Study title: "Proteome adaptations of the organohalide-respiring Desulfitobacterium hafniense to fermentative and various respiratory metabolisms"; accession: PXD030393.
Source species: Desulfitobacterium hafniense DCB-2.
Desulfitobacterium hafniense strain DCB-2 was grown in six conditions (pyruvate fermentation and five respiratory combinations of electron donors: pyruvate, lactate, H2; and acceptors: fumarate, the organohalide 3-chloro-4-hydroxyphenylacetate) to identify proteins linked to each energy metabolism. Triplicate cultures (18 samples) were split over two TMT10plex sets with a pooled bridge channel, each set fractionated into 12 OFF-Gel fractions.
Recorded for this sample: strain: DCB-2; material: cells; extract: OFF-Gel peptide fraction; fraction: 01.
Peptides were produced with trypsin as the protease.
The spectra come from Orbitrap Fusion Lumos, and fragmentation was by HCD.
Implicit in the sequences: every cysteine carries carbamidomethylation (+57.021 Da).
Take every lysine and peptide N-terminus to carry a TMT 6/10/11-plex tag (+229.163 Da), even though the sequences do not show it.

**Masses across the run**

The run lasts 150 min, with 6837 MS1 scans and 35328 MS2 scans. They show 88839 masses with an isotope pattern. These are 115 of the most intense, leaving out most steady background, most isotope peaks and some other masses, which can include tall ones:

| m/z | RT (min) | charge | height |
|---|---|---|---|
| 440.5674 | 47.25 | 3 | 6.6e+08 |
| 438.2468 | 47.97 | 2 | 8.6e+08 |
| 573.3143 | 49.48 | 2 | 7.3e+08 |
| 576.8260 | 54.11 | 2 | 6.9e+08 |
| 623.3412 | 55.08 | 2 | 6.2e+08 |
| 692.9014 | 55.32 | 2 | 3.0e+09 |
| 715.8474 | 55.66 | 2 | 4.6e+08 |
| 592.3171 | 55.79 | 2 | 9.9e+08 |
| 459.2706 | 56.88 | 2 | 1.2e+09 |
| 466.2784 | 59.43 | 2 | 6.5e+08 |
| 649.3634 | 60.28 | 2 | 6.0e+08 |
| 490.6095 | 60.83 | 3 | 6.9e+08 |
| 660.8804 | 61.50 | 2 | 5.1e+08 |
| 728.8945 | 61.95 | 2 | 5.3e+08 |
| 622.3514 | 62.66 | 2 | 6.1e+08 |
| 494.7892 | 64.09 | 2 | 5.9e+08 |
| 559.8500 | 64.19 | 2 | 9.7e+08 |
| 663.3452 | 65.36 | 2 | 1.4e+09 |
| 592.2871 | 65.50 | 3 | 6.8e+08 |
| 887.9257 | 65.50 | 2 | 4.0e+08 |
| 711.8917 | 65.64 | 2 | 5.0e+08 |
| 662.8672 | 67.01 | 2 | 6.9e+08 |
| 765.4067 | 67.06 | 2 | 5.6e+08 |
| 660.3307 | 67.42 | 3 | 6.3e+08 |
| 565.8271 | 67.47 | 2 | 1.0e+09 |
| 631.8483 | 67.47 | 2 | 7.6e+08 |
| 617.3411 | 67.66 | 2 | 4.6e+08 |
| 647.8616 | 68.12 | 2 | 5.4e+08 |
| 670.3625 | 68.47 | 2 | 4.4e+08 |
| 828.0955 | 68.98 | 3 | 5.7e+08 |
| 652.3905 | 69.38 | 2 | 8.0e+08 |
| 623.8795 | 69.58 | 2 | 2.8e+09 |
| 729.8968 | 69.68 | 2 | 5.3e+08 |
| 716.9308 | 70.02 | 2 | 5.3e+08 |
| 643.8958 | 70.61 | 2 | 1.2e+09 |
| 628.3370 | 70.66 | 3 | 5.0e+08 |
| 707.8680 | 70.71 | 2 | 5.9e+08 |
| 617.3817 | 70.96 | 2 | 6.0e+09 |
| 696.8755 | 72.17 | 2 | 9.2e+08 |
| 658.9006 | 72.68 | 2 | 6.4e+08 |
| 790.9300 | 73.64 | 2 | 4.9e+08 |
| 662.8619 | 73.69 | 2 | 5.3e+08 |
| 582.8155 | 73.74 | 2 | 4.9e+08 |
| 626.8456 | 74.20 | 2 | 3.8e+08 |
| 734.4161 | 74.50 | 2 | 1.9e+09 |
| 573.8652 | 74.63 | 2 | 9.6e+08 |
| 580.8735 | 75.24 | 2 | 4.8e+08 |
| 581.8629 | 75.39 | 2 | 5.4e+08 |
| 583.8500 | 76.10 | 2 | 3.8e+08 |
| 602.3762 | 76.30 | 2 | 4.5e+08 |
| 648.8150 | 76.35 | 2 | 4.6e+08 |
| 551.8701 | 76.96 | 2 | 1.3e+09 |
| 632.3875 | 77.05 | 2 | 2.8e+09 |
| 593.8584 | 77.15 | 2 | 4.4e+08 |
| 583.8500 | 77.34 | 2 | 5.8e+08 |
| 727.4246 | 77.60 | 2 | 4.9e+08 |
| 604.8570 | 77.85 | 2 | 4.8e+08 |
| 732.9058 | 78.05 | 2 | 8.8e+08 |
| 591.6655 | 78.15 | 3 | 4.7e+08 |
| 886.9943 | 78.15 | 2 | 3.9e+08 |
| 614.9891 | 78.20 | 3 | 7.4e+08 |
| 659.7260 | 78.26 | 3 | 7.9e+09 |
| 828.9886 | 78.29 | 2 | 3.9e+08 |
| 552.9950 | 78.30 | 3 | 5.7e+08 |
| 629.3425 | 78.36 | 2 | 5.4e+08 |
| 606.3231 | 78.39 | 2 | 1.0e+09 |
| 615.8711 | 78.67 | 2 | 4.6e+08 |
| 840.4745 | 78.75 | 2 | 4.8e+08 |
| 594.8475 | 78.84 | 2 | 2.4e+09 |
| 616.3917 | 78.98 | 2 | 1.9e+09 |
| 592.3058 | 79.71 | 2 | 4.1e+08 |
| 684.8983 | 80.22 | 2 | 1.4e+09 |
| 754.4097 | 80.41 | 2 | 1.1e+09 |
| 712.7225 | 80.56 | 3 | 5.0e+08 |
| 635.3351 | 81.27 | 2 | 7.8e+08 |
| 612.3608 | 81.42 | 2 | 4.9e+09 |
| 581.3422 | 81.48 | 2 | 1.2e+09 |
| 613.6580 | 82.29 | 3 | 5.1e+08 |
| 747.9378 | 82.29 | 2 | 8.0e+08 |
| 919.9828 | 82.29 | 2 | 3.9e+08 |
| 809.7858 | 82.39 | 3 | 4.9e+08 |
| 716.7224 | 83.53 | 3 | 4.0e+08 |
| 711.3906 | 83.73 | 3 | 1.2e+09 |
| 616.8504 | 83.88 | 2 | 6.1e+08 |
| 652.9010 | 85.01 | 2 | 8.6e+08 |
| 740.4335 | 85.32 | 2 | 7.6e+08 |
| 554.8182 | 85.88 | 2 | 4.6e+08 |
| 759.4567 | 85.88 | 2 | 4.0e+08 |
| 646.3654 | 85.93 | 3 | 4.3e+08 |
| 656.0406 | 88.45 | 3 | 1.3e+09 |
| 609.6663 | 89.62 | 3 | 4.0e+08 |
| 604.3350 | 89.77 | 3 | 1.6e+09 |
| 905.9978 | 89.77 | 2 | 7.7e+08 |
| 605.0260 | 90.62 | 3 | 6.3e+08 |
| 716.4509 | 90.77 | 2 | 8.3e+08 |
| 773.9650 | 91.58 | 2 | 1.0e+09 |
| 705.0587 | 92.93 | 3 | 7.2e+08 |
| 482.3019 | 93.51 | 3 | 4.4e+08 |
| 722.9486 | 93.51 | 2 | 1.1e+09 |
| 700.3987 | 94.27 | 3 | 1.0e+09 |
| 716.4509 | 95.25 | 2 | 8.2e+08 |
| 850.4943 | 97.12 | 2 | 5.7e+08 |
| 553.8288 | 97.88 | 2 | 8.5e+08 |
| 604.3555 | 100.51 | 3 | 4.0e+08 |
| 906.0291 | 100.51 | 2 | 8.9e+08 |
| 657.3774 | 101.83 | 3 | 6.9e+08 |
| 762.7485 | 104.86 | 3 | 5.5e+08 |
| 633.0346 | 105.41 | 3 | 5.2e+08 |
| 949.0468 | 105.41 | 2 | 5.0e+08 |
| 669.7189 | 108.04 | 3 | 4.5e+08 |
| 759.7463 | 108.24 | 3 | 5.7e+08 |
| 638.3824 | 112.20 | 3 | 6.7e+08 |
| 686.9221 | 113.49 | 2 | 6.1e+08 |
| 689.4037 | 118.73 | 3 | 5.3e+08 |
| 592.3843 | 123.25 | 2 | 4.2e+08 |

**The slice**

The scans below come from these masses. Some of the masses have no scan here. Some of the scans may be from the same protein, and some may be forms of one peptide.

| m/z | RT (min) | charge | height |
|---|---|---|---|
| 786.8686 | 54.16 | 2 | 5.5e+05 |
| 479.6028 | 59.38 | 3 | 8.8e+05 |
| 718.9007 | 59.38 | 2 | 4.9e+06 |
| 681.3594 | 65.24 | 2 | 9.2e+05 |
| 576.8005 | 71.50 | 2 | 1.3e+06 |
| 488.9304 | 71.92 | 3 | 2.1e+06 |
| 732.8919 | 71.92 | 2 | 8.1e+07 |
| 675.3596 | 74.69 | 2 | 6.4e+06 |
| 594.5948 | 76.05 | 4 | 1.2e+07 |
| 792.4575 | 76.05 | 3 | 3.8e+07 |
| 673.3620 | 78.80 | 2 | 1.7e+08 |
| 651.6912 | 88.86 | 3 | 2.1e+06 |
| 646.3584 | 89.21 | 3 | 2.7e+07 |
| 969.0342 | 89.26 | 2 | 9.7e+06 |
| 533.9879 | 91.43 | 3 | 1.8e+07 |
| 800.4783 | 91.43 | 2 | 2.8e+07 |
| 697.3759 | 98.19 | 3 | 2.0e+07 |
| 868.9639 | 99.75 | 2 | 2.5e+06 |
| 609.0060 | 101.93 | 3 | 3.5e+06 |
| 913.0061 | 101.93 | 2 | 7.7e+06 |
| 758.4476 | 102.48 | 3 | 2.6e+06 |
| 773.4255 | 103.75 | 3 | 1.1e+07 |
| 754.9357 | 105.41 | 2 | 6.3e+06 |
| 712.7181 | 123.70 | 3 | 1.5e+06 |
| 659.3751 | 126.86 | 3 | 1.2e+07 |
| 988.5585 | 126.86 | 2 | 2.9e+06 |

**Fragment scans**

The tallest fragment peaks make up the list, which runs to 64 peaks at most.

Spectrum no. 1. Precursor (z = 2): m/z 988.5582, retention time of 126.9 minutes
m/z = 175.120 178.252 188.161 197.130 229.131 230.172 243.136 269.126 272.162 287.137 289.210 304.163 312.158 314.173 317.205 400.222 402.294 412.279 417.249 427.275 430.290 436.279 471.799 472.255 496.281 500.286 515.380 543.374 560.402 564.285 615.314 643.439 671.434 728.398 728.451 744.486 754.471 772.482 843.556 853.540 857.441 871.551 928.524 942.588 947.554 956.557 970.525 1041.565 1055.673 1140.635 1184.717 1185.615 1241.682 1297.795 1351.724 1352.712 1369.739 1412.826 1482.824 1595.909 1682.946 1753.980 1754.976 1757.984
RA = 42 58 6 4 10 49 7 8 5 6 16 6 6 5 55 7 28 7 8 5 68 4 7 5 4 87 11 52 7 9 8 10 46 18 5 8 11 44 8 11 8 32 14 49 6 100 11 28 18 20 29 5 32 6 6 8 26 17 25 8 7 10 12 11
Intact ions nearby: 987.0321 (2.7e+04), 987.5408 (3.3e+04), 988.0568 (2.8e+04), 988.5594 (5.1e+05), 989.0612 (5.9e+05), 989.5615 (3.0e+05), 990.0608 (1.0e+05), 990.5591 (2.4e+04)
Interpreted peaks: y1+ +R = 175.120, y2+ +E = 304.163, y3+ +I = 417.249, y4+ +M[+15.9949] = 564.285, b1+ +S = 317.205, b2+ +L = 430.290, b3+ +L = 543.374, b4+ +Q = 671.434, b5+ +T = 772.482, b6+ +V = 871.551, b7+ +A = 942.588, b8+ +L = 1055.673, b9+ +E = 1184.717, b10+ +I = 1297.795, b11+ +D = 1412.826, y2-NH3+ = 287.137, y3-NH3+ = 400.222, y4-CH4SO+ = 500.286, y5-CH4SO+ = 615.314, y6-CH4SO+ = 728.398, y7-CH4SO+ = 857.441, y8-CH4SO+ = 970.525, y9-CH4SO+ = 1041.565, y10-CH4SO+ = 1140.635, y11-CH4SO+ = 1241.682, y12-CH4SO+ = 1369.739, y13-CH4SO+ = 1482.824, y14-CH4SO+ = 1595.909, b2-H2O+ = 412.279, b5-H2O+ = 754.471, b6-H2O+ = 853.540, a1+ = 289.210, a2+ = 402.294, a3+ = 515.380, a4+ = 643.439, a5+ = 744.486, a6+ = 843.556, precursor-CH4SO++ = 956.557, int. LE = 243.136, int. TVA = 272.162, int. ALE = 314.173, whole tag = 230.172
Top candidate: SLLQTVALEIDM[+15.9949]IER (very high)

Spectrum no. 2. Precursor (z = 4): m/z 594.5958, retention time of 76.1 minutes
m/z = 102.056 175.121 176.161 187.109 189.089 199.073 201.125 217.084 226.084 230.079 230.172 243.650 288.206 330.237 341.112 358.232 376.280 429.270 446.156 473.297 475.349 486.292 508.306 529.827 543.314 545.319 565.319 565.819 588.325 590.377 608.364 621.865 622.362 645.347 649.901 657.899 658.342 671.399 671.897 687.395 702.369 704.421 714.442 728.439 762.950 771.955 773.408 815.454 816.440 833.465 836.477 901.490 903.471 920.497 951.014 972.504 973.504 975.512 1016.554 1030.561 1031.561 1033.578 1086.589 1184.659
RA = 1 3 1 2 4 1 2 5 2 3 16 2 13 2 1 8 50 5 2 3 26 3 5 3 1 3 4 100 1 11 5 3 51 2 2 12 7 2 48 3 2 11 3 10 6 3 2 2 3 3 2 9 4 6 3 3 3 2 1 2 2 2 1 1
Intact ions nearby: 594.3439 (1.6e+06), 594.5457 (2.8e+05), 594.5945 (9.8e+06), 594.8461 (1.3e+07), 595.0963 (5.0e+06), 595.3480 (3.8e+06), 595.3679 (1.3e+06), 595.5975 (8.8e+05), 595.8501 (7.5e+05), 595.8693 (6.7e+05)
Interpreted peaks: y1+ +K = 376.280, y2+ +V = 475.349, y3+ +D = 590.377, y4+ +N = 704.421, y5+ +E = 833.465, y6+ +S = 920.497, y7+ +I = 1033.578, b1+ +Q = 358.232, b2+ +A = 429.270, b3+ +G = 486.292, b4+ +G = 543.314, b5+ +D = 658.342, b6++ +K = 508.306, b7++ +D = 565.819, b8++ +I = 622.362, b9++ +V = 671.897, b10++ +I = 728.439, b11++ +S = 771.955, b12++ +E = 836.477, b14++ +ND = 951.014, y4-NH3+ = 687.395, y5-H2O+ = 815.454, y5-NH3+ = 816.440, y6-NH3+ = 903.471, y7-NH3+ = 1016.554, b11-H2O++ = 762.950, a1+ = 330.237, int. SE-CO = 189.089, int. SE-H2O = 199.073, int. IS = 201.125, int. SE = 217.084, int. ND = 230.079, int. SEND = 446.156, int. DK = 473.297, int. DKD = 588.325, int. GDKD = 645.347, imm(E) = 102.056, whole tag = 230.172
Top candidate: QAGGDKDIVISENDVK (very high)

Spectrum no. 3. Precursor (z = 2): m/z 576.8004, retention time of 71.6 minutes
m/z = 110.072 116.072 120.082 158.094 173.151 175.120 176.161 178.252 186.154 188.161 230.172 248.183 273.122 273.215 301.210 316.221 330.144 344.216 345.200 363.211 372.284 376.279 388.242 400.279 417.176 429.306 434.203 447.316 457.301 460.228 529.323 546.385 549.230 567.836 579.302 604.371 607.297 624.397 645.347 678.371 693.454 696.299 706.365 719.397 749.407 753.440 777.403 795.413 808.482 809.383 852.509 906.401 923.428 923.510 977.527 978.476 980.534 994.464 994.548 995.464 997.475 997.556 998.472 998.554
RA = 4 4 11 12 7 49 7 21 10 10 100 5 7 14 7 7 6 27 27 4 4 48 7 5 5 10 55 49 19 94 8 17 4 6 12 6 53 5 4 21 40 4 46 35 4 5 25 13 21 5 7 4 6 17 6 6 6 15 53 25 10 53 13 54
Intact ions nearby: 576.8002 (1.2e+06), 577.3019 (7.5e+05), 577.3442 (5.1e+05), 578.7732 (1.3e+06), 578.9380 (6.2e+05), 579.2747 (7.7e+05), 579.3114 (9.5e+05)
Interpreted peaks: y1+ +R = 175.120, y4+ +SGD = 434.203, y5+ +D = 549.230, y6+ +F = 696.299, y7+ +L = 809.383, b1+ +N = 344.216, b2+ +L = 457.301, b3+ +F = 604.371, b4+ +D = 719.397, b7+ +SGD = 978.476, y1-NH3+ = 158.094, y2-NH3+ = 273.122, y3-NH3+ = 330.144, y4-NH3+ = 417.176, a1+ = 316.221, a2+ = 429.306, imm(F) = 120.082, whole tag = 230.172
Top candidate: NLFDSGDR (very high)

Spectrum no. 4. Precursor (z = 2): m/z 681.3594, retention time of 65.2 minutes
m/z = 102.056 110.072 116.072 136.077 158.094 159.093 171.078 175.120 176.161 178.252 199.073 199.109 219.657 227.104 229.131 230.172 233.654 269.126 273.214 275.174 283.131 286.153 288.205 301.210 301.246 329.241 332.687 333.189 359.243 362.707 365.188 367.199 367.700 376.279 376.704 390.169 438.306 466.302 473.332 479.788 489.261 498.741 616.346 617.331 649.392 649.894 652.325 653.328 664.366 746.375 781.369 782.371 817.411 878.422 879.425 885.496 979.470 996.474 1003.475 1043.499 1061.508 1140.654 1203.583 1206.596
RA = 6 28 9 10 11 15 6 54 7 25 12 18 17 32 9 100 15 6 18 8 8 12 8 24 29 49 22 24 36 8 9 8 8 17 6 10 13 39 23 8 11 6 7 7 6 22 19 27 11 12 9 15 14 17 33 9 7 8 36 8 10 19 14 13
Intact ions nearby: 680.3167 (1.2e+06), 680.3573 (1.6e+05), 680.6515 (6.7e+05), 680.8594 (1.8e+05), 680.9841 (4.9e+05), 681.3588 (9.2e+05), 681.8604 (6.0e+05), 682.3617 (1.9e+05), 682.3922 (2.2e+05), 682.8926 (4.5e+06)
Interpreted peaks: y1+ +R = 175.120, y3+ +LA = 359.243, y6+ +AAD = 616.346, y9+ +W[+15.9949]NE = 1061.508, b1+ +A = 301.210, b3+ +W[+15.9949]N = 617.331, b4+ +E = 746.375, b5+ +A = 817.411, b7+ +AD = 1003.475, y1-NH3+ = 158.094, y2-NH3+ = 229.131, y9-H2O+ = 1043.499, a1+ = 273.214, imm(E) = 102.056, imm(W) = 159.093, whole tag = 230.172
Top candidate: AW[+15.9949]NEAADLAR (moderate)

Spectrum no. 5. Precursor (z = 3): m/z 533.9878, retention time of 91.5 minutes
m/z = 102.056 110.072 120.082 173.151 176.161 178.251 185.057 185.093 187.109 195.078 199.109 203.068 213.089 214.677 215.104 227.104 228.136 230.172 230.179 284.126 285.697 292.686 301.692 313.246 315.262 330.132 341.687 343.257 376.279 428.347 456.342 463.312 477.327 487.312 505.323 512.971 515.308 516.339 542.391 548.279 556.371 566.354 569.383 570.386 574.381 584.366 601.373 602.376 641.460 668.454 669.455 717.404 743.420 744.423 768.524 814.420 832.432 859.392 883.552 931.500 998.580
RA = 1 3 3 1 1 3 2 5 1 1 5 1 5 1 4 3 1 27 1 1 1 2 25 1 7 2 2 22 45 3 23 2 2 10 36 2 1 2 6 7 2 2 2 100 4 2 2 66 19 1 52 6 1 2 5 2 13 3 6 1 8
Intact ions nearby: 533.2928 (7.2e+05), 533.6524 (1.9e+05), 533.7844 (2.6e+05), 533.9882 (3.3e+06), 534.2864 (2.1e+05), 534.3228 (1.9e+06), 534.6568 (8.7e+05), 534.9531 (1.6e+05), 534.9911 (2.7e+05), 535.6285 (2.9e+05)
Interpreted peaks: y1+ +K = 376.279, y2+ +E = 505.323, y3+ +P = 602.376, y3++ = 301.692, y4+ +D = 717.404, y5+ +D = 832.432, y6+ +V = 931.500, b1+ +L = 343.257, b2+ +I = 456.342, b3+ +N = 570.386, b4+ +V = 669.455, b5+ +V = 768.524, b6+ +D = 883.552, b7+ +D = 998.580, y2-H2O+ = 487.312, y3-H2O+ = 584.366, y3-H2O++ = 292.686, y5-H2O+ = 814.420, a1+ = 315.262, a2+ = 428.347, a3+ = 542.391, a4+ = 641.460, int. DP-CO = 185.093, int. VD-CO = 187.109, int. PE-CO = 199.109, int. DP = 213.089, int. VD = 215.104, int. PE = 227.104, int. IN = 228.136, int. VDD = 330.132, imm(E) = 102.056, whole tag = 230.172
Top candidate: LINVVDDPEK (very high)

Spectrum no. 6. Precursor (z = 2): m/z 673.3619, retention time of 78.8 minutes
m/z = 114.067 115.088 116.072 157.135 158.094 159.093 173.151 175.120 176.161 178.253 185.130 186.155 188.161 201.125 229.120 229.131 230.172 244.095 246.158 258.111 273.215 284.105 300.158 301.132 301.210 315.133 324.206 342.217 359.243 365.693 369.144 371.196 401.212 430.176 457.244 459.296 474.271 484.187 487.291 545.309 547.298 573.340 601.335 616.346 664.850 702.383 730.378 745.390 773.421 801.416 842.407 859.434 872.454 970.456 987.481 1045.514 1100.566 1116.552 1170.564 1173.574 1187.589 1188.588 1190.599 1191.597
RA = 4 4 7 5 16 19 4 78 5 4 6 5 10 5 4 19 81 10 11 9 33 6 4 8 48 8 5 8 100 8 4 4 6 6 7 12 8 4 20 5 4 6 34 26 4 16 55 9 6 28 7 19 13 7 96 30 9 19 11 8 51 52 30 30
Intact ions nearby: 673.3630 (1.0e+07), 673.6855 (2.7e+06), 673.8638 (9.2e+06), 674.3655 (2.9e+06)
Interpreted peaks: y1+ +R = 175.120, y2+ +A = 246.158, y3+ +L = 359.243, y4+ +D = 474.271, y5+ +A = 545.309, y6+ +A = 616.346, y7+ +E = 745.390, y8+ +N = 859.434, y9+ +W = 1045.514, b1+ +A = 301.210, b2+ +W = 487.291, b3+ +N = 601.335, b4+ +E = 730.378, b5+ +A = 801.416, b6+ +A = 872.454, b7+ +D = 987.481, b8+ +L = 1100.566, y1-NH3+ = 158.094, y2-NH3+ = 229.131, y3-NH3+ = 342.217, y4-NH3+ = 457.244, y8-NH3+ = 842.407, b7-NH3+ = 970.456, a1+ = 273.215, a2+ = 459.296, a3+ = 573.340, a4+ = 702.383, a5+ = 773.421, precursor-NH3++ = 664.850, int. LA-CO = 157.135, int. LA = 185.130, int. DL-CO = 201.125, int. DL = 229.120, int. NE = 244.095, int. AAD = 258.111, int. ADL = 300.158, int. WN = 301.132, int. NEA = 315.133, int. AADL = 371.196, int. WNE = 430.176, imm(W) = 159.093, whole tag = 230.172
Top candidate: AWNEAADLAR (very high)

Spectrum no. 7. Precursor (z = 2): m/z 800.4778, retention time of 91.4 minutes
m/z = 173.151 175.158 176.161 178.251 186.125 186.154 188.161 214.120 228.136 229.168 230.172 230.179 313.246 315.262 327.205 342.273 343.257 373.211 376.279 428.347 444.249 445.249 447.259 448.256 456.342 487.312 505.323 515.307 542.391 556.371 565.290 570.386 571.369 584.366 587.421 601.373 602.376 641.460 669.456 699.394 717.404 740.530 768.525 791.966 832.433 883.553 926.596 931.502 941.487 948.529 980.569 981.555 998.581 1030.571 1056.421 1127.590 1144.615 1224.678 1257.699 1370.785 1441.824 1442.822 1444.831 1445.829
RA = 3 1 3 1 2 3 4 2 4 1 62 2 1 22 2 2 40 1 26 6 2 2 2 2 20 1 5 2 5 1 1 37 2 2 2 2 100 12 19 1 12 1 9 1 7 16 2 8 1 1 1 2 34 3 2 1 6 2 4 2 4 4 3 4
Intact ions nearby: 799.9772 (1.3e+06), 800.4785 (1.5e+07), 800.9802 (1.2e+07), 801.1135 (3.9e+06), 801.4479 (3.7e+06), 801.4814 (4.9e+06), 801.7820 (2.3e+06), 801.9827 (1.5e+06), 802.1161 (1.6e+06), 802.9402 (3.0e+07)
The same neutral mass as scan 5, at another charge and at about the same time. Shared peaks include scan 5's b6+, b7+, y1+, y2+, y3+, y4+, y5+ and y6+.
Interpreted peaks: y1+ +K = 376.279, y2+ +E = 505.323, y3+ +P = 602.376, y4+ +D = 717.404, y5+ +D = 832.433, y6+ +V = 931.502, y7+ +V = 1030.571, y8+ +N = 1144.615, y9+ +I = 1257.699, b1+ +L = 343.257, b2+ +I = 456.342, b3+ +N = 570.386, b4+ +V = 669.456, b5+ +V = 768.525, b6+ +D = 883.553, b7+ +D = 998.581, b9+ +PE = 1224.678, y2-H2O+ = 487.312, y3-H2O+ = 584.366, y4-H2O+ = 699.394, y8-NH3+ = 1127.590, b7-H2O+ = 980.569, b7-NH3+ = 981.555, a1+ = 315.262, a2+ = 428.347, a3+ = 542.391, a4+ = 641.460, a5+ = 740.530, precursor-NH3++ = 791.966, int. NV-CO = 186.125, int. NV = 214.120, int. IN = 228.136, int. INV = 327.205, whole tag = 230.172
Top candidate: LINVVDDPEK (very high)

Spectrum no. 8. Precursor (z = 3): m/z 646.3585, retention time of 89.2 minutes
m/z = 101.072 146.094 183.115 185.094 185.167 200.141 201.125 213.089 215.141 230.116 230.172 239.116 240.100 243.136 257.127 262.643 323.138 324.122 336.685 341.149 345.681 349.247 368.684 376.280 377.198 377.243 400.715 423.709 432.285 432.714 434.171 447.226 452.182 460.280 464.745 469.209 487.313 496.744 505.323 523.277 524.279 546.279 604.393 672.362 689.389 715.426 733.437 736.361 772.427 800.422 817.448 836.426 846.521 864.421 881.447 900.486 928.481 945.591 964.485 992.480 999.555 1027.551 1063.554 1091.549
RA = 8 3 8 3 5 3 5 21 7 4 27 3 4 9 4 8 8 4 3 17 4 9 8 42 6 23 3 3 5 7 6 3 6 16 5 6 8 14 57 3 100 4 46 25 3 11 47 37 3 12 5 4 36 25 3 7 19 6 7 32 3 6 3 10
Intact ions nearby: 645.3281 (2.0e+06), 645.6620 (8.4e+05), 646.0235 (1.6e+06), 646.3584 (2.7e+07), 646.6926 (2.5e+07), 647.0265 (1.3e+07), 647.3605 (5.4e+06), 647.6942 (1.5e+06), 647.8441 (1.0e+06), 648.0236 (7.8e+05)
Interpreted peaks: y1+ +K = 376.280, y2+ +E = 505.323, y3+ +V = 604.393, y4+ +E = 733.437, y5+ +I = 846.521, y6+ +V = 945.591, b1+ +F = 377.243, b2+ +M[+15.9949] = 524.279, b4+ +PD = 736.361, b5+ +Q = 864.421, b6+ +Q = 992.480, b7+ +V = 1091.549, y2-H2O+ = 487.313, y4-H2O+ = 715.426, b2-CH4SO+ = 460.280, b4-CH4SO+ = 672.362, b5-CH4SO+ = 800.422, b6-CH4SO+ = 928.481, b7-CH4SO+ = 1027.551, a1+ = 349.247, a5+ = 836.426, a6+ = 964.485, a7+ = 1063.554, int. PD-CO = 185.094, int. PD = 213.089, int. IE-CO = 215.141, int. IE = 243.136, int. QQ = 257.127, int. PDQ = 341.149, int. PDQQ = 469.209, imm(Q) = 101.072, whole tag = 230.172
Top candidate: FM[+15.9949]PDQQVIEVEK (very high)

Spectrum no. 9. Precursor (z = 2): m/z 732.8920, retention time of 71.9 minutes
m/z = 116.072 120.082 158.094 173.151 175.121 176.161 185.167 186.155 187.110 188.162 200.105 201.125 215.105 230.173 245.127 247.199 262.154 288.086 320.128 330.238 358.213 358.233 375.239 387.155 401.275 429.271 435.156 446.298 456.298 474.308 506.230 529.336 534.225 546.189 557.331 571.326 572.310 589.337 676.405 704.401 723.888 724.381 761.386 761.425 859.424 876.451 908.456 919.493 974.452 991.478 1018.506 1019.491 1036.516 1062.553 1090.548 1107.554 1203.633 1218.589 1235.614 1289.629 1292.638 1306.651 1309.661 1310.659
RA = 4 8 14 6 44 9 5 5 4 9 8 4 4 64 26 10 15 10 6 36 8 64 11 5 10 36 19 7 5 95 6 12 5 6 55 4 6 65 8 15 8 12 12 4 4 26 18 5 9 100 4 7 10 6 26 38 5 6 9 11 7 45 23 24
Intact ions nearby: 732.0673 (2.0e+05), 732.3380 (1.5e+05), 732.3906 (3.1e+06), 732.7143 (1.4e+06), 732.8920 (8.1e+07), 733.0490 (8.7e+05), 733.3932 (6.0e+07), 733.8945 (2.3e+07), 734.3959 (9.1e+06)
Interpreted peaks: y1+ +R = 175.121, y2+ +S = 262.154, y3+ +I = 375.239, y4+ +V = 474.308, y5+ +D = 589.337, y7+ +GD = 761.386, y8+ +F = 908.456, y9+ +Q = 1036.516, y10+ +A = 1107.554, b1+ +Q = 358.233, b2+ +A = 429.271, b3+ +Q = 557.331, b4+ +F = 704.401, b5+ +G = 761.425, b6+ +D = 876.451, b7+ +D = 991.478, b8+ +V = 1090.548, b9+ +I = 1203.633, y1-NH3+ = 158.094, y2-NH3+ = 245.127, y3-NH3+ = 358.213, y4-H2O+ = 456.298, y5-H2O+ = 571.326, y5-NH3+ = 572.310, y9-H2O+ = 1018.506, y9-NH3+ = 1019.491, b6-NH3+ = 859.424, b7-NH3+ = 974.452, a1+ = 330.238, a2+ = 401.275, a3+ = 529.336, a4+ = 676.405, a8+ = 1062.553, precursor-H2O++ = 723.888, precursor-NH3++ = 724.381, int. DV-CO = 187.110, int. AQ = 200.105, int. IS = 201.125, int. DV = 215.105, int. GDD = 288.086, int. FGD = 320.128, int. GDDV = 387.155, int. FGDD = 435.156, imm(F) = 120.082, whole tag = 230.173
Top candidate: QAQFGDDVISR (very high)

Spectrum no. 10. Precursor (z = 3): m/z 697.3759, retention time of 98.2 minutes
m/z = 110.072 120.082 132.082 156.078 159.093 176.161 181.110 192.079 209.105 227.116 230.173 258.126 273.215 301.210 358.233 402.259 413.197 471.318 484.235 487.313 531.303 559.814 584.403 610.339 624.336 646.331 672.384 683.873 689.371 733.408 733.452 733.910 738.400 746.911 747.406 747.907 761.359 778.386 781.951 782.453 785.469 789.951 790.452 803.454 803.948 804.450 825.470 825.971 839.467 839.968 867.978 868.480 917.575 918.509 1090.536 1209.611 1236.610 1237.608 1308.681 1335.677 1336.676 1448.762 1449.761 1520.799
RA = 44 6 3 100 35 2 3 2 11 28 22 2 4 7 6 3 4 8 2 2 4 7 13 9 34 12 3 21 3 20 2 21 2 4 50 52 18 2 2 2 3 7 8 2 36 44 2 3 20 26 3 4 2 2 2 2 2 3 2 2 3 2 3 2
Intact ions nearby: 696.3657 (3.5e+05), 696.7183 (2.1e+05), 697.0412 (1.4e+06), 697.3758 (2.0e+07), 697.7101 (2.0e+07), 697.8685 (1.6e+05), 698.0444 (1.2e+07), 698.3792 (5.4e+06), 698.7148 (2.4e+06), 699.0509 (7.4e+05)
Interpreted peaks: y1+ +H = 156.078, y2+ +A = 227.116, y3+ +W = 413.197, y4+ +A = 484.235, b1+ +A = 301.210, b2+ +T = 402.259, b3+ +E = 531.303, b4+ +D = 646.331, b5+ +D = 761.359, b6++ +K = 559.814, b7++ +E = 624.336, b9++ +FV = 747.406, b10++ +L = 803.948, b11++ +A = 839.467, y2-H2O+ = 209.105, b9-H2O++ = 738.400, a1+ = 273.215, int. AW = 258.126, int. KE = 487.313, int. KEFV = 733.452, imm(H) = 110.072, imm(F) = 120.082, imm(W) = 159.093, whole tag = 230.173, b9++ isotope = 747.907, b10++ isotope = 804.450, b11++ isotope = 839.968
Top candidate: ATEDDKEFVLAWAH (very high)

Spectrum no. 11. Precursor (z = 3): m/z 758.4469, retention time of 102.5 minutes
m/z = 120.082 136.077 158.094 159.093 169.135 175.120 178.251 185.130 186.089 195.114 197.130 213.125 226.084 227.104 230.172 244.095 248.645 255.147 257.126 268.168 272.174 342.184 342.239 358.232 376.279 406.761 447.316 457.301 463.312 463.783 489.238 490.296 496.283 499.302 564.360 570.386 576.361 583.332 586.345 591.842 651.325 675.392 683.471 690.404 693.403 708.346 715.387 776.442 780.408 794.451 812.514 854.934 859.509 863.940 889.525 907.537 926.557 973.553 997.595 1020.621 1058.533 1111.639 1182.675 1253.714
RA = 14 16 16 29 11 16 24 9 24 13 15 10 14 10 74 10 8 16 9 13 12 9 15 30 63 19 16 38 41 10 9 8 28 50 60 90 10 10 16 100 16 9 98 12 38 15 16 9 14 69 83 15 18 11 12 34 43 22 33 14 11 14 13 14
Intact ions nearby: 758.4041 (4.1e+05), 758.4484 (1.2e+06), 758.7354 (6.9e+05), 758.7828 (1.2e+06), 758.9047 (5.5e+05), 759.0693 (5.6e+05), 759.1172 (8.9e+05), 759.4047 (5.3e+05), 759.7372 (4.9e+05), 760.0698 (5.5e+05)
Interpreted peaks: y1+ +K = 376.279, y2+ +S = 463.312, y3+ +T = 564.360, y4+ +E = 693.403, y5+ +T = 794.451, y6+ +L = 907.537, y7+ +L = 1020.621, b1+ +Q = 358.232, b2+ +V = 457.301, b3+ +L = 570.386, b4+ +L = 683.471, b5+ +E = 812.514, b6+ +N = 926.557, b7+ +A = 997.595, b8+ +N = 1111.639, b9+ +A = 1182.675, b10+ +A = 1253.714, y4-H2O+ = 675.392, y5-H2O+ = 776.442, y6-H2O+ = 889.525, int. NA-CO = 158.094, int. AL = 185.130, int. NA = 186.089, int. EN-H2O = 226.084, int. EN = 244.095, int. ANA = 257.126, whole tag = 230.172
Top candidate: QVLLENANAALLTETSK (very high)

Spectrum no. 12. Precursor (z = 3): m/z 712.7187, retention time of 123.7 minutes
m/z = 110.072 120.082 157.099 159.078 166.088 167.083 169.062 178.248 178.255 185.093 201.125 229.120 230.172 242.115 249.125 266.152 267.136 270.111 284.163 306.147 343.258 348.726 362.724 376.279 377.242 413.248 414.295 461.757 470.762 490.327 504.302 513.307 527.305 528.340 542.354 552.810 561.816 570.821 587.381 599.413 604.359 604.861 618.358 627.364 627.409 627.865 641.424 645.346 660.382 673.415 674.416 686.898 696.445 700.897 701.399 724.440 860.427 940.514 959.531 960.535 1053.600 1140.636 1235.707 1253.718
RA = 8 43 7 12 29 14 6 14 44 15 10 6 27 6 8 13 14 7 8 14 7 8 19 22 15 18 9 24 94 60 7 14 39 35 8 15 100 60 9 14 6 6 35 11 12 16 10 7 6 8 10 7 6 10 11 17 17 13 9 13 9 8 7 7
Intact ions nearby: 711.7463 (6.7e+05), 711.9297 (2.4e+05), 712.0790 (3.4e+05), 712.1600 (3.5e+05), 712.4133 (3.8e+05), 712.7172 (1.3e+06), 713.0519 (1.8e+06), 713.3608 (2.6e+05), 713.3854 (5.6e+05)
Interpreted peaks: y1+ +F = 166.088, y2+ +T = 267.136, b1+ +F = 377.242, b2+ +L = 490.327, b3+ +P = 587.381, b4+ +H = 724.440, b4++ = 362.724, b5++ +T = 413.248, b6+ +D = 940.514, b6++ = 470.762, b7+ +L = 1053.600, b7++ = 527.305, b8+ +S = 1140.636, b8++ = 570.821, b9+ +L = 1253.718, b9++ = 627.364, b10++ +F = 700.897, y2-H2O+ = 249.125, y3-H2O+ = 306.147, b6-H2O++ = 461.757, b8-H2O++ = 561.816, b9-H2O+ = 1235.707, b9-H2O++ = 618.358, a4+ = 696.445, int. PS-CO = 157.099, int. GT = 159.078, int. PS-H2O = 167.083, int. PS = 185.093, int. LS = 201.125, int. DL = 229.120, int. PSV-H2O = 266.152, int. PSV = 284.163, imm(H) = 110.072, imm(F) = 120.082, whole tag = 230.172, b9++ isotope = 627.865, b10++ isotope = 701.399
Top candidate: FLPHTDLSLFPSVEGTF (very high)

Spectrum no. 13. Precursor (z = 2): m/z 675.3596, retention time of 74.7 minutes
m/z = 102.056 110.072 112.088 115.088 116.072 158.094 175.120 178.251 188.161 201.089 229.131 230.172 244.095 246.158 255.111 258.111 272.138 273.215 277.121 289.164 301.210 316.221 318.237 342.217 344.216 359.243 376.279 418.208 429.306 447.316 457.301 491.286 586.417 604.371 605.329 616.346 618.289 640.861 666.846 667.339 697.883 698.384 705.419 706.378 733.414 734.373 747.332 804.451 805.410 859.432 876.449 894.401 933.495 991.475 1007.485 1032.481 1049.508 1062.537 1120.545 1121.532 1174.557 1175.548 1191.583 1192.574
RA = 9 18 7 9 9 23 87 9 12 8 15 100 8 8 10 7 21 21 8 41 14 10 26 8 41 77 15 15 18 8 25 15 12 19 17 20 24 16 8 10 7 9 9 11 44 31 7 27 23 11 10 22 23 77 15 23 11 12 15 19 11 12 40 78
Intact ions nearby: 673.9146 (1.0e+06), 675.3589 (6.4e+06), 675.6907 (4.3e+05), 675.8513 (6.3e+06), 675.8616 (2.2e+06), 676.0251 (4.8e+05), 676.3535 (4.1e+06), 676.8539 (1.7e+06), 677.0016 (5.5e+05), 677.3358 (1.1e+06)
Against scan 6, the neutral mass is about 4.00 Da heavier. Shared peaks include that scan's b1+, y1+, y2+, y3+, y6+ and y8+. Shifted by that mass: scan 6's b2+ to 491.286, b3+ to 605.329, b4+ to 734.373, b5+ to 805.410, b6+ to 876.449.
Interpreted peaks: y1+ +R = 175.120, y2+ +A = 246.158, y3+ +L = 359.243, y6+ +AAD = 616.346, y8+ +NE = 859.432, y9+ +W[+3.9949] = 1049.508, b1+ +A = 301.210, b2+ +W[+3.9949] = 491.286, b3+ +N = 605.329, b4+ +E = 734.373, b5+ +A = 805.410, b6+ +A = 876.449, b7+ +D = 991.475, y1-NH3+ = 158.094, y2-NH3+ = 229.131, y3-NH3+ = 342.217, y9-NH3+ = 1032.481, a1+ = 273.215, a4+ = 706.378, precursor-NH3++ = 666.846, int. AAD = 258.111, imm(E) = 102.056, imm(R-NH3) = 112.088, whole tag = 230.172
Top candidate: AW[+3.9949]NEAADLAR (high)

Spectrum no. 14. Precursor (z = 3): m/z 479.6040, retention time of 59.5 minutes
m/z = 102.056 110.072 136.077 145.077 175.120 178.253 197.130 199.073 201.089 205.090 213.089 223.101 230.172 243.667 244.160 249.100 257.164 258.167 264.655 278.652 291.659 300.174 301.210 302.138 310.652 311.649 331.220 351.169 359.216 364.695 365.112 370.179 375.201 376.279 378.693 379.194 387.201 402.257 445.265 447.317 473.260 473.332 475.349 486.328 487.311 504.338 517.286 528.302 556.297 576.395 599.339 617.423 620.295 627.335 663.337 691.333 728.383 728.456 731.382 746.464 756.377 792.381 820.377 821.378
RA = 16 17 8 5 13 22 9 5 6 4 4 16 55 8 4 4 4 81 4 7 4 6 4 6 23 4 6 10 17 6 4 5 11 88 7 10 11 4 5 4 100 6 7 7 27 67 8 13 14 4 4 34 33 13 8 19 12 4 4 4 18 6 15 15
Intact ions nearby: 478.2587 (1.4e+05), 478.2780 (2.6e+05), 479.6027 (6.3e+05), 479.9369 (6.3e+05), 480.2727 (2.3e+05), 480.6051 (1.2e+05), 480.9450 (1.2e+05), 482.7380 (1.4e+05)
Interpreted peaks: y1+ +K = 376.279, y2+ +Q = 504.338, y3+ +I = 617.423, y4+ +E = 746.464, b1+ +E = 359.216, b2+ +N = 473.260, b3+ +M[+15.9949] = 620.295, b4+ +A = 691.333, b5+ +E = 820.377, y2-H2O+ = 486.328, y2-NH3+ = 487.311, y2-NH3++ = 244.160, y4-H2O+ = 728.456, b3-CH4SO+ = 556.297, b4-CH4SO+ = 627.335, b5-CH4SO+ = 756.377, a1+ = 331.220, a2+ = 445.265, a4+ = 663.337, a5+ = 792.381, int. AE = 201.089, imm(E) = 102.056, whole tag = 230.172, b5+ isotope = 821.378
Top candidate: ENM[+15.9949]AEIQK (very high)

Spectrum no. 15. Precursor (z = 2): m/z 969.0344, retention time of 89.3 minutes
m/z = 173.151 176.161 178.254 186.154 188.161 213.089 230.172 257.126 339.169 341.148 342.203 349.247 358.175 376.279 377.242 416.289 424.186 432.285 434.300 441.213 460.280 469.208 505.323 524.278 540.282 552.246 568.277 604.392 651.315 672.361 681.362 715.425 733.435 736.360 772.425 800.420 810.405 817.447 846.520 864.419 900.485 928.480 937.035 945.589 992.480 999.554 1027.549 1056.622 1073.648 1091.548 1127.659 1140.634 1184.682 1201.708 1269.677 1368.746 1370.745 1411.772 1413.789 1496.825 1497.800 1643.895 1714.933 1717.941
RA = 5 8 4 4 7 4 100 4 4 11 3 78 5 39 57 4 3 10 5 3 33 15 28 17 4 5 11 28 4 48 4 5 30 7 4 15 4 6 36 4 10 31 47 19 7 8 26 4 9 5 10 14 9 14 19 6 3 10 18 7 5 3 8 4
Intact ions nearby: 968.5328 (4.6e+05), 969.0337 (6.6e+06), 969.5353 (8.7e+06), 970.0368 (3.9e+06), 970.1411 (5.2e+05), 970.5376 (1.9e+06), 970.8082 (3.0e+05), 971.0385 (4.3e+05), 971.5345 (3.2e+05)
Same neutral mass as scan 8, in a different charge state and at about the same time. Recurring here: scan 8's b6+, b7+, y1+, y2+, y3+, y4+, y5+ and y6+.
Interpreted peaks: y1+ +K = 376.279, y2+ +E = 505.323, y3+ +V = 604.392, y4+ +E = 733.435, y5+ +I = 846.520, y6+ +V = 945.589, y7+ +Q = 1073.648, y8+ +Q = 1201.708, y10+ +PD = 1413.789, b1+ +F = 377.242, b2+ +M[+15.9949] = 524.278, b4+ +PD = 736.360, b5+ +Q = 864.419, b6+ +Q = 992.480, b7+ +V = 1091.548, y4-H2O+ = 715.425, y7-NH3+ = 1056.622, y8-NH3+ = 1184.682, y11-CH4SO+ = 1496.825, b2-CH4SO+ = 460.280, b4-CH4SO+ = 672.361, b5-CH4SO+ = 800.420, b6-CH4SO+ = 928.480, b7-CH4SO+ = 1027.549, b8-CH4SO+ = 1140.634, b9-CH4SO+ = 1269.677, b10-CH4SO+ = 1368.746, b11-CH4SO+ = 1497.800, a1+ = 349.247, precursor-CH4SO++ = 937.035, int. PD = 213.089, int. QQ = 257.126, int. PDQ = 341.148, int. VIE = 342.203, int. PDQQ = 469.208, int. PDQQV = 568.277, int. PDQQVI = 681.362, whole tag = 230.172
Top candidate: FM[+15.9949]PDQQVIEVEK (very high)

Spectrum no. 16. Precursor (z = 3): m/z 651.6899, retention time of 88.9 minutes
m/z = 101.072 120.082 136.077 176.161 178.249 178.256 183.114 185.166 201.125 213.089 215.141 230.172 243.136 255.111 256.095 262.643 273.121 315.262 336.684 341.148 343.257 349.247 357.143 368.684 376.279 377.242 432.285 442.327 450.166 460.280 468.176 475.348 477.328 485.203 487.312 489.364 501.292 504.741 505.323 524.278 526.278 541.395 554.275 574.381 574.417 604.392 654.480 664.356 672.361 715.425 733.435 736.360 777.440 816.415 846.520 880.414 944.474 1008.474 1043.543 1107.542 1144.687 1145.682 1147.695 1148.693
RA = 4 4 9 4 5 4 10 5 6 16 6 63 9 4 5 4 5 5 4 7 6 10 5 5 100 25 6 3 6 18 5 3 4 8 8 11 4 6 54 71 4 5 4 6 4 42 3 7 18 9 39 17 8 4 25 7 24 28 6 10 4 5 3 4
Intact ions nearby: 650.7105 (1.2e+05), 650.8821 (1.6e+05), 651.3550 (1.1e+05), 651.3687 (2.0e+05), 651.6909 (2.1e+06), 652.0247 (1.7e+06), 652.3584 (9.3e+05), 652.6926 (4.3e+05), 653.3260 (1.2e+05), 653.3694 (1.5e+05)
Interpreted peaks: none
Top candidate: not identified

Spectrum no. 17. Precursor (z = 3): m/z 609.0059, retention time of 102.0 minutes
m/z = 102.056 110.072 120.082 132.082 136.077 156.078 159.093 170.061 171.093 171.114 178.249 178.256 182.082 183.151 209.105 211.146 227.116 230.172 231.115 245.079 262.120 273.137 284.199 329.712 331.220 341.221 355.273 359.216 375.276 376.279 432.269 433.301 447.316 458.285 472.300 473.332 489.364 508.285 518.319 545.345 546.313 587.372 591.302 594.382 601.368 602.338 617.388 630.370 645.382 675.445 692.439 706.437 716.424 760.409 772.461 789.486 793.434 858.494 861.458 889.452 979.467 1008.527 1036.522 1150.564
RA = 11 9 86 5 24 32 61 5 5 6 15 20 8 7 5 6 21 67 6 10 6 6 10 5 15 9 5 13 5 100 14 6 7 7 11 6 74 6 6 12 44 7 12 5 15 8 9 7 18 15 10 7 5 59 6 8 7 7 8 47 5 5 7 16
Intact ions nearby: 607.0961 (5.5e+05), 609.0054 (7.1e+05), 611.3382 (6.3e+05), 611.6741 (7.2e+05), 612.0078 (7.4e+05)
Interpreted peaks: y1+ +K = 376.279, y2+ +L = 489.364, y3+ +W = 675.445, y4+ +N = 789.486, b1+ +T = 331.220, b2+ +T = 432.269, b3+ +N = 546.313, b4+ +V = 645.382, b5+ +D = 760.409, b6+ +E = 889.452, b7+ +F = 1036.522, b8+ +N = 1150.564, y3-NH3++ = 329.712, y4-NH3+ = 772.461, a3+ = 518.319, a4+ = 617.388, a6+ = 861.458, a7+ = 1008.527, int. DE = 245.079, int. FN = 262.120, imm(E) = 102.056, imm(F) = 120.082, imm(W) = 159.093, whole tag = 230.172
Top candidate: TTNVDEFNWLK (very high)

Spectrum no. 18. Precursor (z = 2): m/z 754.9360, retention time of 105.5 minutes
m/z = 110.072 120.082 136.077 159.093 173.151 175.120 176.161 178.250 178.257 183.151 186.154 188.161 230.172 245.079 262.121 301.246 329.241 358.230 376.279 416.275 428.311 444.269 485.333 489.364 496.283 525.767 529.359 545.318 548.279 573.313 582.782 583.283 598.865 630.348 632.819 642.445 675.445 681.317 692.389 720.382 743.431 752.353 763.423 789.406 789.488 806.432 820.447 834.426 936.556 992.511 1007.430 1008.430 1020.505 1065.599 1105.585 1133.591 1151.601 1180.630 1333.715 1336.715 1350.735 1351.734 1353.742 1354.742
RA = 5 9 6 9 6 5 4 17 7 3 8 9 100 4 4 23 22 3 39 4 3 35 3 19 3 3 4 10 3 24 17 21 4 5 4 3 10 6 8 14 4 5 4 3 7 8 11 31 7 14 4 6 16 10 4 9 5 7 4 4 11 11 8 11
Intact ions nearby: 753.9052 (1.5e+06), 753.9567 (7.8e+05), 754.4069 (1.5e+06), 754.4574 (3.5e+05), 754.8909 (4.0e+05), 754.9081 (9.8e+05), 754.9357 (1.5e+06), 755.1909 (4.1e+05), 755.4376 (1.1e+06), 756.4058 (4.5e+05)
Against scan 17, this peptide measures about 316.14 Da lighter. Recurring here: that scan's y1+, y2+, y3+ and y4+. Moved by the same mass: that scan's b4+ to 329.241 (b1+ here), b5+ to 444.269 (b2+ here), b6+ to 573.313 (b3+ here), b7+ to 720.382 (b4+ here), b8+ to 834.426 (b5+ here).
Interpreted peaks: y1+ +K = 376.279, y2+ +L = 489.364, y3+ +W = 675.445, y4+ +N = 789.488, y5+ +F = 936.556, y6+ +E = 1065.599, y7+ +D = 1180.630, b1+ +V = 329.241, b2+ +D = 444.269, b3+ +E = 573.313, b4+ +F = 720.382, b5+ +N = 834.426, b6+ +W = 1020.505, b7+ +L = 1133.591, a1+ = 301.246, a2+ = 416.275, a3+ = 545.318, a4+ = 692.389, a5+ = 806.432, a6+ = 992.511, int. DE = 245.079, int. FN = 262.121, imm(F) = 120.082, imm(W) = 159.093, whole tag = 230.172
Top candidate: VDEFNWLK (very high)

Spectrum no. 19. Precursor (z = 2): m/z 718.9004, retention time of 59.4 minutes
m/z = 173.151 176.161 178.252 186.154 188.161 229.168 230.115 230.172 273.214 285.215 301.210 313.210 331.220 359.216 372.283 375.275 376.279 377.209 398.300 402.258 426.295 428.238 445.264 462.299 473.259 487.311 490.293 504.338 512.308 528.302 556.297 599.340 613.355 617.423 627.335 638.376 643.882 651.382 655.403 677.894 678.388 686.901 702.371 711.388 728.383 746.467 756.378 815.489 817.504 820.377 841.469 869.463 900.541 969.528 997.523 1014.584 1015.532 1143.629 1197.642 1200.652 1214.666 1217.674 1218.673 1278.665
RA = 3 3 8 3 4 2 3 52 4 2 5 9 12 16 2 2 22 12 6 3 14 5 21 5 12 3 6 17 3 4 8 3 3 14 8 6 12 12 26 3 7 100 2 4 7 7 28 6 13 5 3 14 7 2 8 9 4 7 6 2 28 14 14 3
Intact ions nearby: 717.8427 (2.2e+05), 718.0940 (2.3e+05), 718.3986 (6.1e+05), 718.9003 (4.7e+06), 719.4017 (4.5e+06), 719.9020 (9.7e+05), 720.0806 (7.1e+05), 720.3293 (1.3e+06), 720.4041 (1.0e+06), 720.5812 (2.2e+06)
Same neutral mass as scan 14, in a different charge state and at about the same time. Recurring here: that scan's b1+, b2+, b5+, y1+, y2+, y3+ and y4+.
Interpreted peaks: y1+ +K = 376.279, y2+ +Q = 504.338, y3+ +I = 617.423, y4+ +E = 746.467, y5+ +A = 817.504, b1+ +E = 359.216, b2+ +N = 473.259, b5+ +M[+15.9949]AE = 820.377, y2-NH3+ = 487.311, y6-CH4SO+ = 900.541, y7-CH4SO+ = 1014.584, b3-CH4SO+ = 556.297, b4-CH4SO+ = 627.335, b5-CH4SO+ = 756.378, b6-CH4SO+ = 869.463, b7-CH4SO+ = 997.523, a1+ = 331.220, a2+ = 445.264, precursor-CH4SO++ = 686.901, whole tag = 230.172
Top candidate: ENM[+15.9949]AEIQK (very high)

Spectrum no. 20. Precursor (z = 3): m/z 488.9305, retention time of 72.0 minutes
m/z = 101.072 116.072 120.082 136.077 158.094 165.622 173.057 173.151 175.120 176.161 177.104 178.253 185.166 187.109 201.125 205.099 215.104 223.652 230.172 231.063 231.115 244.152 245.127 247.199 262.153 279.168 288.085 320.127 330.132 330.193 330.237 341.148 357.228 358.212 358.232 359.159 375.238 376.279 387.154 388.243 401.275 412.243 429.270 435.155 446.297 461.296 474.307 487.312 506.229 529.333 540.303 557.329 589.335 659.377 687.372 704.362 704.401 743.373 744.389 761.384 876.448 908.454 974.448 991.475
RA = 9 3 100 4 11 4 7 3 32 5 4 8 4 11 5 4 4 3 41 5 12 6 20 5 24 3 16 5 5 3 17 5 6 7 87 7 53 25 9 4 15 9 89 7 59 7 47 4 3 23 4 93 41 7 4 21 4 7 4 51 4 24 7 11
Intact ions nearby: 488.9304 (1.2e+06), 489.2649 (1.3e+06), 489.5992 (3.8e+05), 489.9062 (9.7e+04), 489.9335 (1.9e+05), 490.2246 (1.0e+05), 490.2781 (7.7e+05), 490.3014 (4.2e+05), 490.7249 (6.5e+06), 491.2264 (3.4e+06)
Same neutral mass as scan 9, in a different charge state and at about the same time. Recurring here: that scan's b7+, y1+, y2+, y3+, y4+, y5+, y7+ and y8+.
Interpreted peaks: y1+ +R = 175.120, y2+ +S = 262.153, y3+ +I = 375.238, y4+ +V = 474.307, y5+ +D = 589.335, y6+ +D = 704.362, y7+ +G = 761.384, y8+ +F = 908.454, b1+ +Q = 358.232, b2+ +A = 429.270, b3+ +Q = 557.329, b4+ +F = 704.401, b6+ +GD = 876.448, b7+ +D = 991.475, y1-NH3+ = 158.094, y2-NH3+ = 245.127, y3-H2O+ = 357.228, y3-NH3+ = 358.212, y7-H2O+ = 743.373, b2-NH3+ = 412.243, b3-NH3+ = 540.303, b4-NH3+ = 687.372, b5-NH3+ = 744.389, b7-NH3+ = 974.448, a1+ = 330.237, a2+ = 401.275, a3+ = 529.333, int. GD = 173.057, int. FG-CO = 177.104, int. DV-CO = 187.109, int. IS = 201.125, int. FG = 205.099, int. DV = 215.104, int. DD = 231.063, int. GDD = 288.085, int. FGD = 320.127, int. DDV = 330.132, int. GDDV = 387.154, int. FGDD = 435.155, imm(Q) = 101.072, imm(F) = 120.082, whole tag = 230.172
Top candidate: QAQFGDDVISR (very high)

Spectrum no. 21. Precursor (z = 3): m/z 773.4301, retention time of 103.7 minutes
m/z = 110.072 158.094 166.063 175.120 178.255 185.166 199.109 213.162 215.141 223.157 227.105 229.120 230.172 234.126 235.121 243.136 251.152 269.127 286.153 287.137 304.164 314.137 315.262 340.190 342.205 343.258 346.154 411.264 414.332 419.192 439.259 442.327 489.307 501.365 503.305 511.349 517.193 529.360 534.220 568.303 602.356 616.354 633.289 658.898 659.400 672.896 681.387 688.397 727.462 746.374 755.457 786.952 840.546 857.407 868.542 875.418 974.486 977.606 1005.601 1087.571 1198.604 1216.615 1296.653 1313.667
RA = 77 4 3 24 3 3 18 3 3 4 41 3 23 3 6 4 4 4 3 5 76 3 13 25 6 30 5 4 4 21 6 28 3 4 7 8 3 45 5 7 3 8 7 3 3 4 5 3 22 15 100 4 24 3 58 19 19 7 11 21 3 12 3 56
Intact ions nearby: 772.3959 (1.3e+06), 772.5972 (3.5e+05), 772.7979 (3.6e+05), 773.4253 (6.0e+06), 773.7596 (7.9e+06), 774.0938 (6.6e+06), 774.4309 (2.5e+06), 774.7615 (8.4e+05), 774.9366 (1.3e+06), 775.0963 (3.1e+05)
Interpreted peaks: y1+ +R = 175.120, y2+ +E = 304.164, y3+ +D = 419.192, y4+ +D = 534.220, y5+ +V = 633.289, y6+ +L = 746.374, y7+ +E = 875.418, y8+ +V = 974.486, y9+ +L = 1087.571, y10+ +E = 1216.615, y11+ +P = 1313.667, b1+ +I = 343.258, b2+ +V = 442.327, b3+ +S = 529.360, b5+ +PE = 755.457, b6+ +L = 868.542, b7+ +H = 1005.601, b7++ = 503.305, b9++ +PE = 616.354, b10++ +L = 672.896, b12++ +VE = 786.952, y1-NH3+ = 158.094, y2-H2O+ = 286.153, y2-NH3+ = 287.137, y4-NH3+ = 517.193, y7-H2O+ = 857.407, y10-H2O+ = 1198.604, y11-NH3+ = 1296.653, b3-H2O+ = 511.349, a1+ = 315.262, a2+ = 414.332, a3+ = 501.365, a5+ = 727.462, a6+ = 840.546, a7+ = 977.606, int. LV-CO = 185.166, int. PE-CO = 199.109, int. LV = 213.162, int. EL-CO = 215.141, int. LH-CO = 223.157, int. PE = 227.105, int. VE = 229.120, int. HP = 235.121, int. EL = 243.136, int. LH = 251.152, int. SPE = 314.137, int. PEL = 340.190, int. ELV = 342.205, int. PELV = 439.259, int. PELVE = 568.303, int. PELVEL = 681.387, imm(H) = 110.072, whole tag = 230.172
Top candidate: IVSPELHPELVELVDDER (high)

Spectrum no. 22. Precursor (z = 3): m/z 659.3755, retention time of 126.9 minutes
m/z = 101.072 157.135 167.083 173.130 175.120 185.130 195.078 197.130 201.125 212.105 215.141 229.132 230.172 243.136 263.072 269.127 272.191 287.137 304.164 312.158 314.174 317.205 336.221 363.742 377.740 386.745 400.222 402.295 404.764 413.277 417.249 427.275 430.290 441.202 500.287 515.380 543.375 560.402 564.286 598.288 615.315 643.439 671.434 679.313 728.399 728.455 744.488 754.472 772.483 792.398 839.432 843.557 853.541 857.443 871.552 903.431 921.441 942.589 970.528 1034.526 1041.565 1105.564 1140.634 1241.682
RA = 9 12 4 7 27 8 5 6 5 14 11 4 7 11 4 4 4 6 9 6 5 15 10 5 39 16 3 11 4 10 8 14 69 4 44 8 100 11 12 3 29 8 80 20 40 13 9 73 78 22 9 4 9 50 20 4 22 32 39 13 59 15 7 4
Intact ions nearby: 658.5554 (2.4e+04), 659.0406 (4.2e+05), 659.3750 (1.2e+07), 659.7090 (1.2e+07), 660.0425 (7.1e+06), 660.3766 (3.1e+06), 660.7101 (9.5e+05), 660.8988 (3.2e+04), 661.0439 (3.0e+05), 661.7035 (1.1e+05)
Same neutral mass as scan 1, in a different charge state and at about the same time. Shared peaks include scan 1's b4+, b5+, b6+, b7+, y1+, y2+, y3+ and y4+.
Interpreted peaks: y1+ +R = 175.120, y2+ +E = 304.164, y3+ +I = 417.249, y4+ +M[+15.9949] = 564.286, y5+ +D = 679.313, y6+ +I = 792.398, y7+ +E = 921.441, y8+ +L = 1034.526, y9+ +A = 1105.564, b1+ +S = 317.205, b2+ +L = 430.290, b3+ +L = 543.375, b4+ +Q = 671.434, b5+ +T = 772.483, b6+ +V = 871.552, b7+ +A = 942.589, y2-NH3+ = 287.137, y3-NH3+ = 400.222, y4-CH4SO+ = 500.287, y5-CH4SO+ = 615.315, y6-CH4SO+ = 728.399, y7-CH4SO+ = 857.443, y7-H2O+ = 903.431, y8-CH4SO+ = 970.528, y9-CH4SO+ = 1041.565, y10-CH4SO+ = 1140.634, y11-CH4SO+ = 1241.682, b5-H2O+ = 754.472, b6-H2O+ = 853.541, a2+ = 402.295, a3+ = 515.380, a4+ = 643.439, a5+ = 744.488, a6+ = 843.557, int. AL-CO = 157.135, int. TV-CO = 173.130, int. AL = 185.130, int. TV = 201.125, int. LE-CO = 215.141, int. LE = 243.136, int. DM[+15.9949] = 263.072, int. ALE = 314.174, imm(Q) = 101.072, whole tag = 230.172
Top candidate: SLLQTVALEIDM[+15.9949]IER (very high)

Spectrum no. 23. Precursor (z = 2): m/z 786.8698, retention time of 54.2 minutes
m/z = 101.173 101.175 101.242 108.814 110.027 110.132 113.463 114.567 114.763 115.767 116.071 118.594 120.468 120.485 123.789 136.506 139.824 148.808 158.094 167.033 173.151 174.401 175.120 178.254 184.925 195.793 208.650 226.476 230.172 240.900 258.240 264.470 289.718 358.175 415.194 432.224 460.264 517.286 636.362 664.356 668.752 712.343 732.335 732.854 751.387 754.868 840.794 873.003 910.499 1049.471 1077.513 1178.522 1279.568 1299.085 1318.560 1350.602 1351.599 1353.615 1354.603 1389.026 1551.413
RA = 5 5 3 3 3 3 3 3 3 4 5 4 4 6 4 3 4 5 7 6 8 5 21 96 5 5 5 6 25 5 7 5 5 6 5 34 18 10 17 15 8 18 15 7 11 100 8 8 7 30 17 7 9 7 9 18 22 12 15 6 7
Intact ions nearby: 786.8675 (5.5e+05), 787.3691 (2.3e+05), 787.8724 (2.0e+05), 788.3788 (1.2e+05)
Interpreted peaks: y1+ +R = 175.120, y3+ +QE = 432.224, b2+ +TE = 460.264, b3+ +G = 517.286, b4+ +F = 664.356, b5+ +S = 751.387, y1-NH3+ = 158.094, y3-NH3+ = 415.194, y9-CH4SO+ = 1049.471, y10-CH4SO+ = 1178.522, b8-CH4SO+ = 1077.513, a4+ = 636.362, precursor-CH4SO++ = 754.868, whole tag = 230.172
Top candidate: TEGFSM[+15.9949]QDQER (very high)

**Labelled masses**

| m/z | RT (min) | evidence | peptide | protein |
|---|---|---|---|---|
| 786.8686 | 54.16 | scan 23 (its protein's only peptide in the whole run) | TEGFSM[+15.9949]QDQER | von Willebrand factor type A (B8FRU0) (rests on one peptide) |
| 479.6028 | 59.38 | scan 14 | ENM[+15.9949]AEIQK | Ferredoxin (B8FXA0) |
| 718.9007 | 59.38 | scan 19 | ENM[+15.9949]AEIQK | Ferredoxin (B8FXA0) |
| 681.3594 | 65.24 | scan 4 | AW[+15.9949]NEAADLAR (uncertain) | Ferredoxin (B8FXA0), if the peptide is right |
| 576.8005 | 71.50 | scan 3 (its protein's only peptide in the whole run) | NLFDSGDR | Putative zinc-finger domain-containing protein (B8FW43) (rests on one peptide) |
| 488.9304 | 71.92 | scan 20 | QAQFGDDVISR | Ferredoxin (B8FXA0) |
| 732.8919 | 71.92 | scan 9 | QAQFGDDVISR | Ferredoxin (B8FXA0) |
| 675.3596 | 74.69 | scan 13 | AW[+3.9949]NEAADLAR | Ferredoxin (B8FXA0) |
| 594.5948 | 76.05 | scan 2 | QAGGDKDIVISENDVK | Ferredoxin (B8FXA0) |
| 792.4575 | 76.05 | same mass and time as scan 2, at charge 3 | QAGGDKDIVISENDVK | Ferredoxin (B8FXA0) |
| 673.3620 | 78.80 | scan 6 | AWNEAADLAR | Ferredoxin (B8FXA0) |
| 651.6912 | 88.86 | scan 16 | no label | - |
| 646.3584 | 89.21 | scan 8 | FM[+15.9949]PDQQVIEVEK | Ferredoxin (B8FXA0) |
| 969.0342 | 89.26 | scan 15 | FM[+15.9949]PDQQVIEVEK | Ferredoxin (B8FXA0) |
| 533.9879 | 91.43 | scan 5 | LINVVDDPEK | precorrin-2 dehydrogenase (B8G2M4) |
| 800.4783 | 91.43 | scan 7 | LINVVDDPEK | precorrin-2 dehydrogenase (B8G2M4) |
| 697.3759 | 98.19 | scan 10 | ATEDDKEFVLAWAH | Ferredoxin (B8FXA0) |
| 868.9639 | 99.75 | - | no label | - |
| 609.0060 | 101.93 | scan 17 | TTNVDEFNWLK | nuoK |
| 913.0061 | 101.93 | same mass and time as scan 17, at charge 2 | TTNVDEFNWLK | nuoK |
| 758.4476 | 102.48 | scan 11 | QVLLENANAALLTETSK | Ferredoxin (B8FXA0) |
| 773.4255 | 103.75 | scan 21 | IVSPELHPELVELVDDER | precorrin-2 dehydrogenase (B8G2M4) |
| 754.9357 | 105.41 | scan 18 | VDEFNWLK | nuoK |
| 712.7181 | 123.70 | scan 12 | FLPHTDLSLFPSVEGTF | Ferredoxin (B8FXA0) |
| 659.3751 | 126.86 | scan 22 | SLLQTVALEIDM[+15.9949]IER | Ferredoxin (B8FXA0) |
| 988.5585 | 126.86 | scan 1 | SLLQTVALEIDM[+15.9949]IER | Ferredoxin (B8FXA0) |

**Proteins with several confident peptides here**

- Scans 1, 2, 6, 8, 9, 10, 11, 12, 13, 14, 15, 19, 20 and 22: 9 peptides of Ferredoxin (Dhaf_2795, B8FXA0). These scans cover residues 8-19, 99-115, 242-252, 261-268, 483-512, 527-541, 591-600 and 622-638 of its 638 residues. Scan 4 may belong here too.
- Scans 5, 7 and 21: 2 peptides of precorrin-2 dehydrogenase (Dhaf_3356, B8G2M4). These scans cover residues 41-58 and 100-109 of its 212 residues.
- Scans 17 and 18: 2 peptides of NADH-quinone oxidoreductase subunit K (nuoK, B8FRK0). These scans cover residues 99-109 of its 110 residues.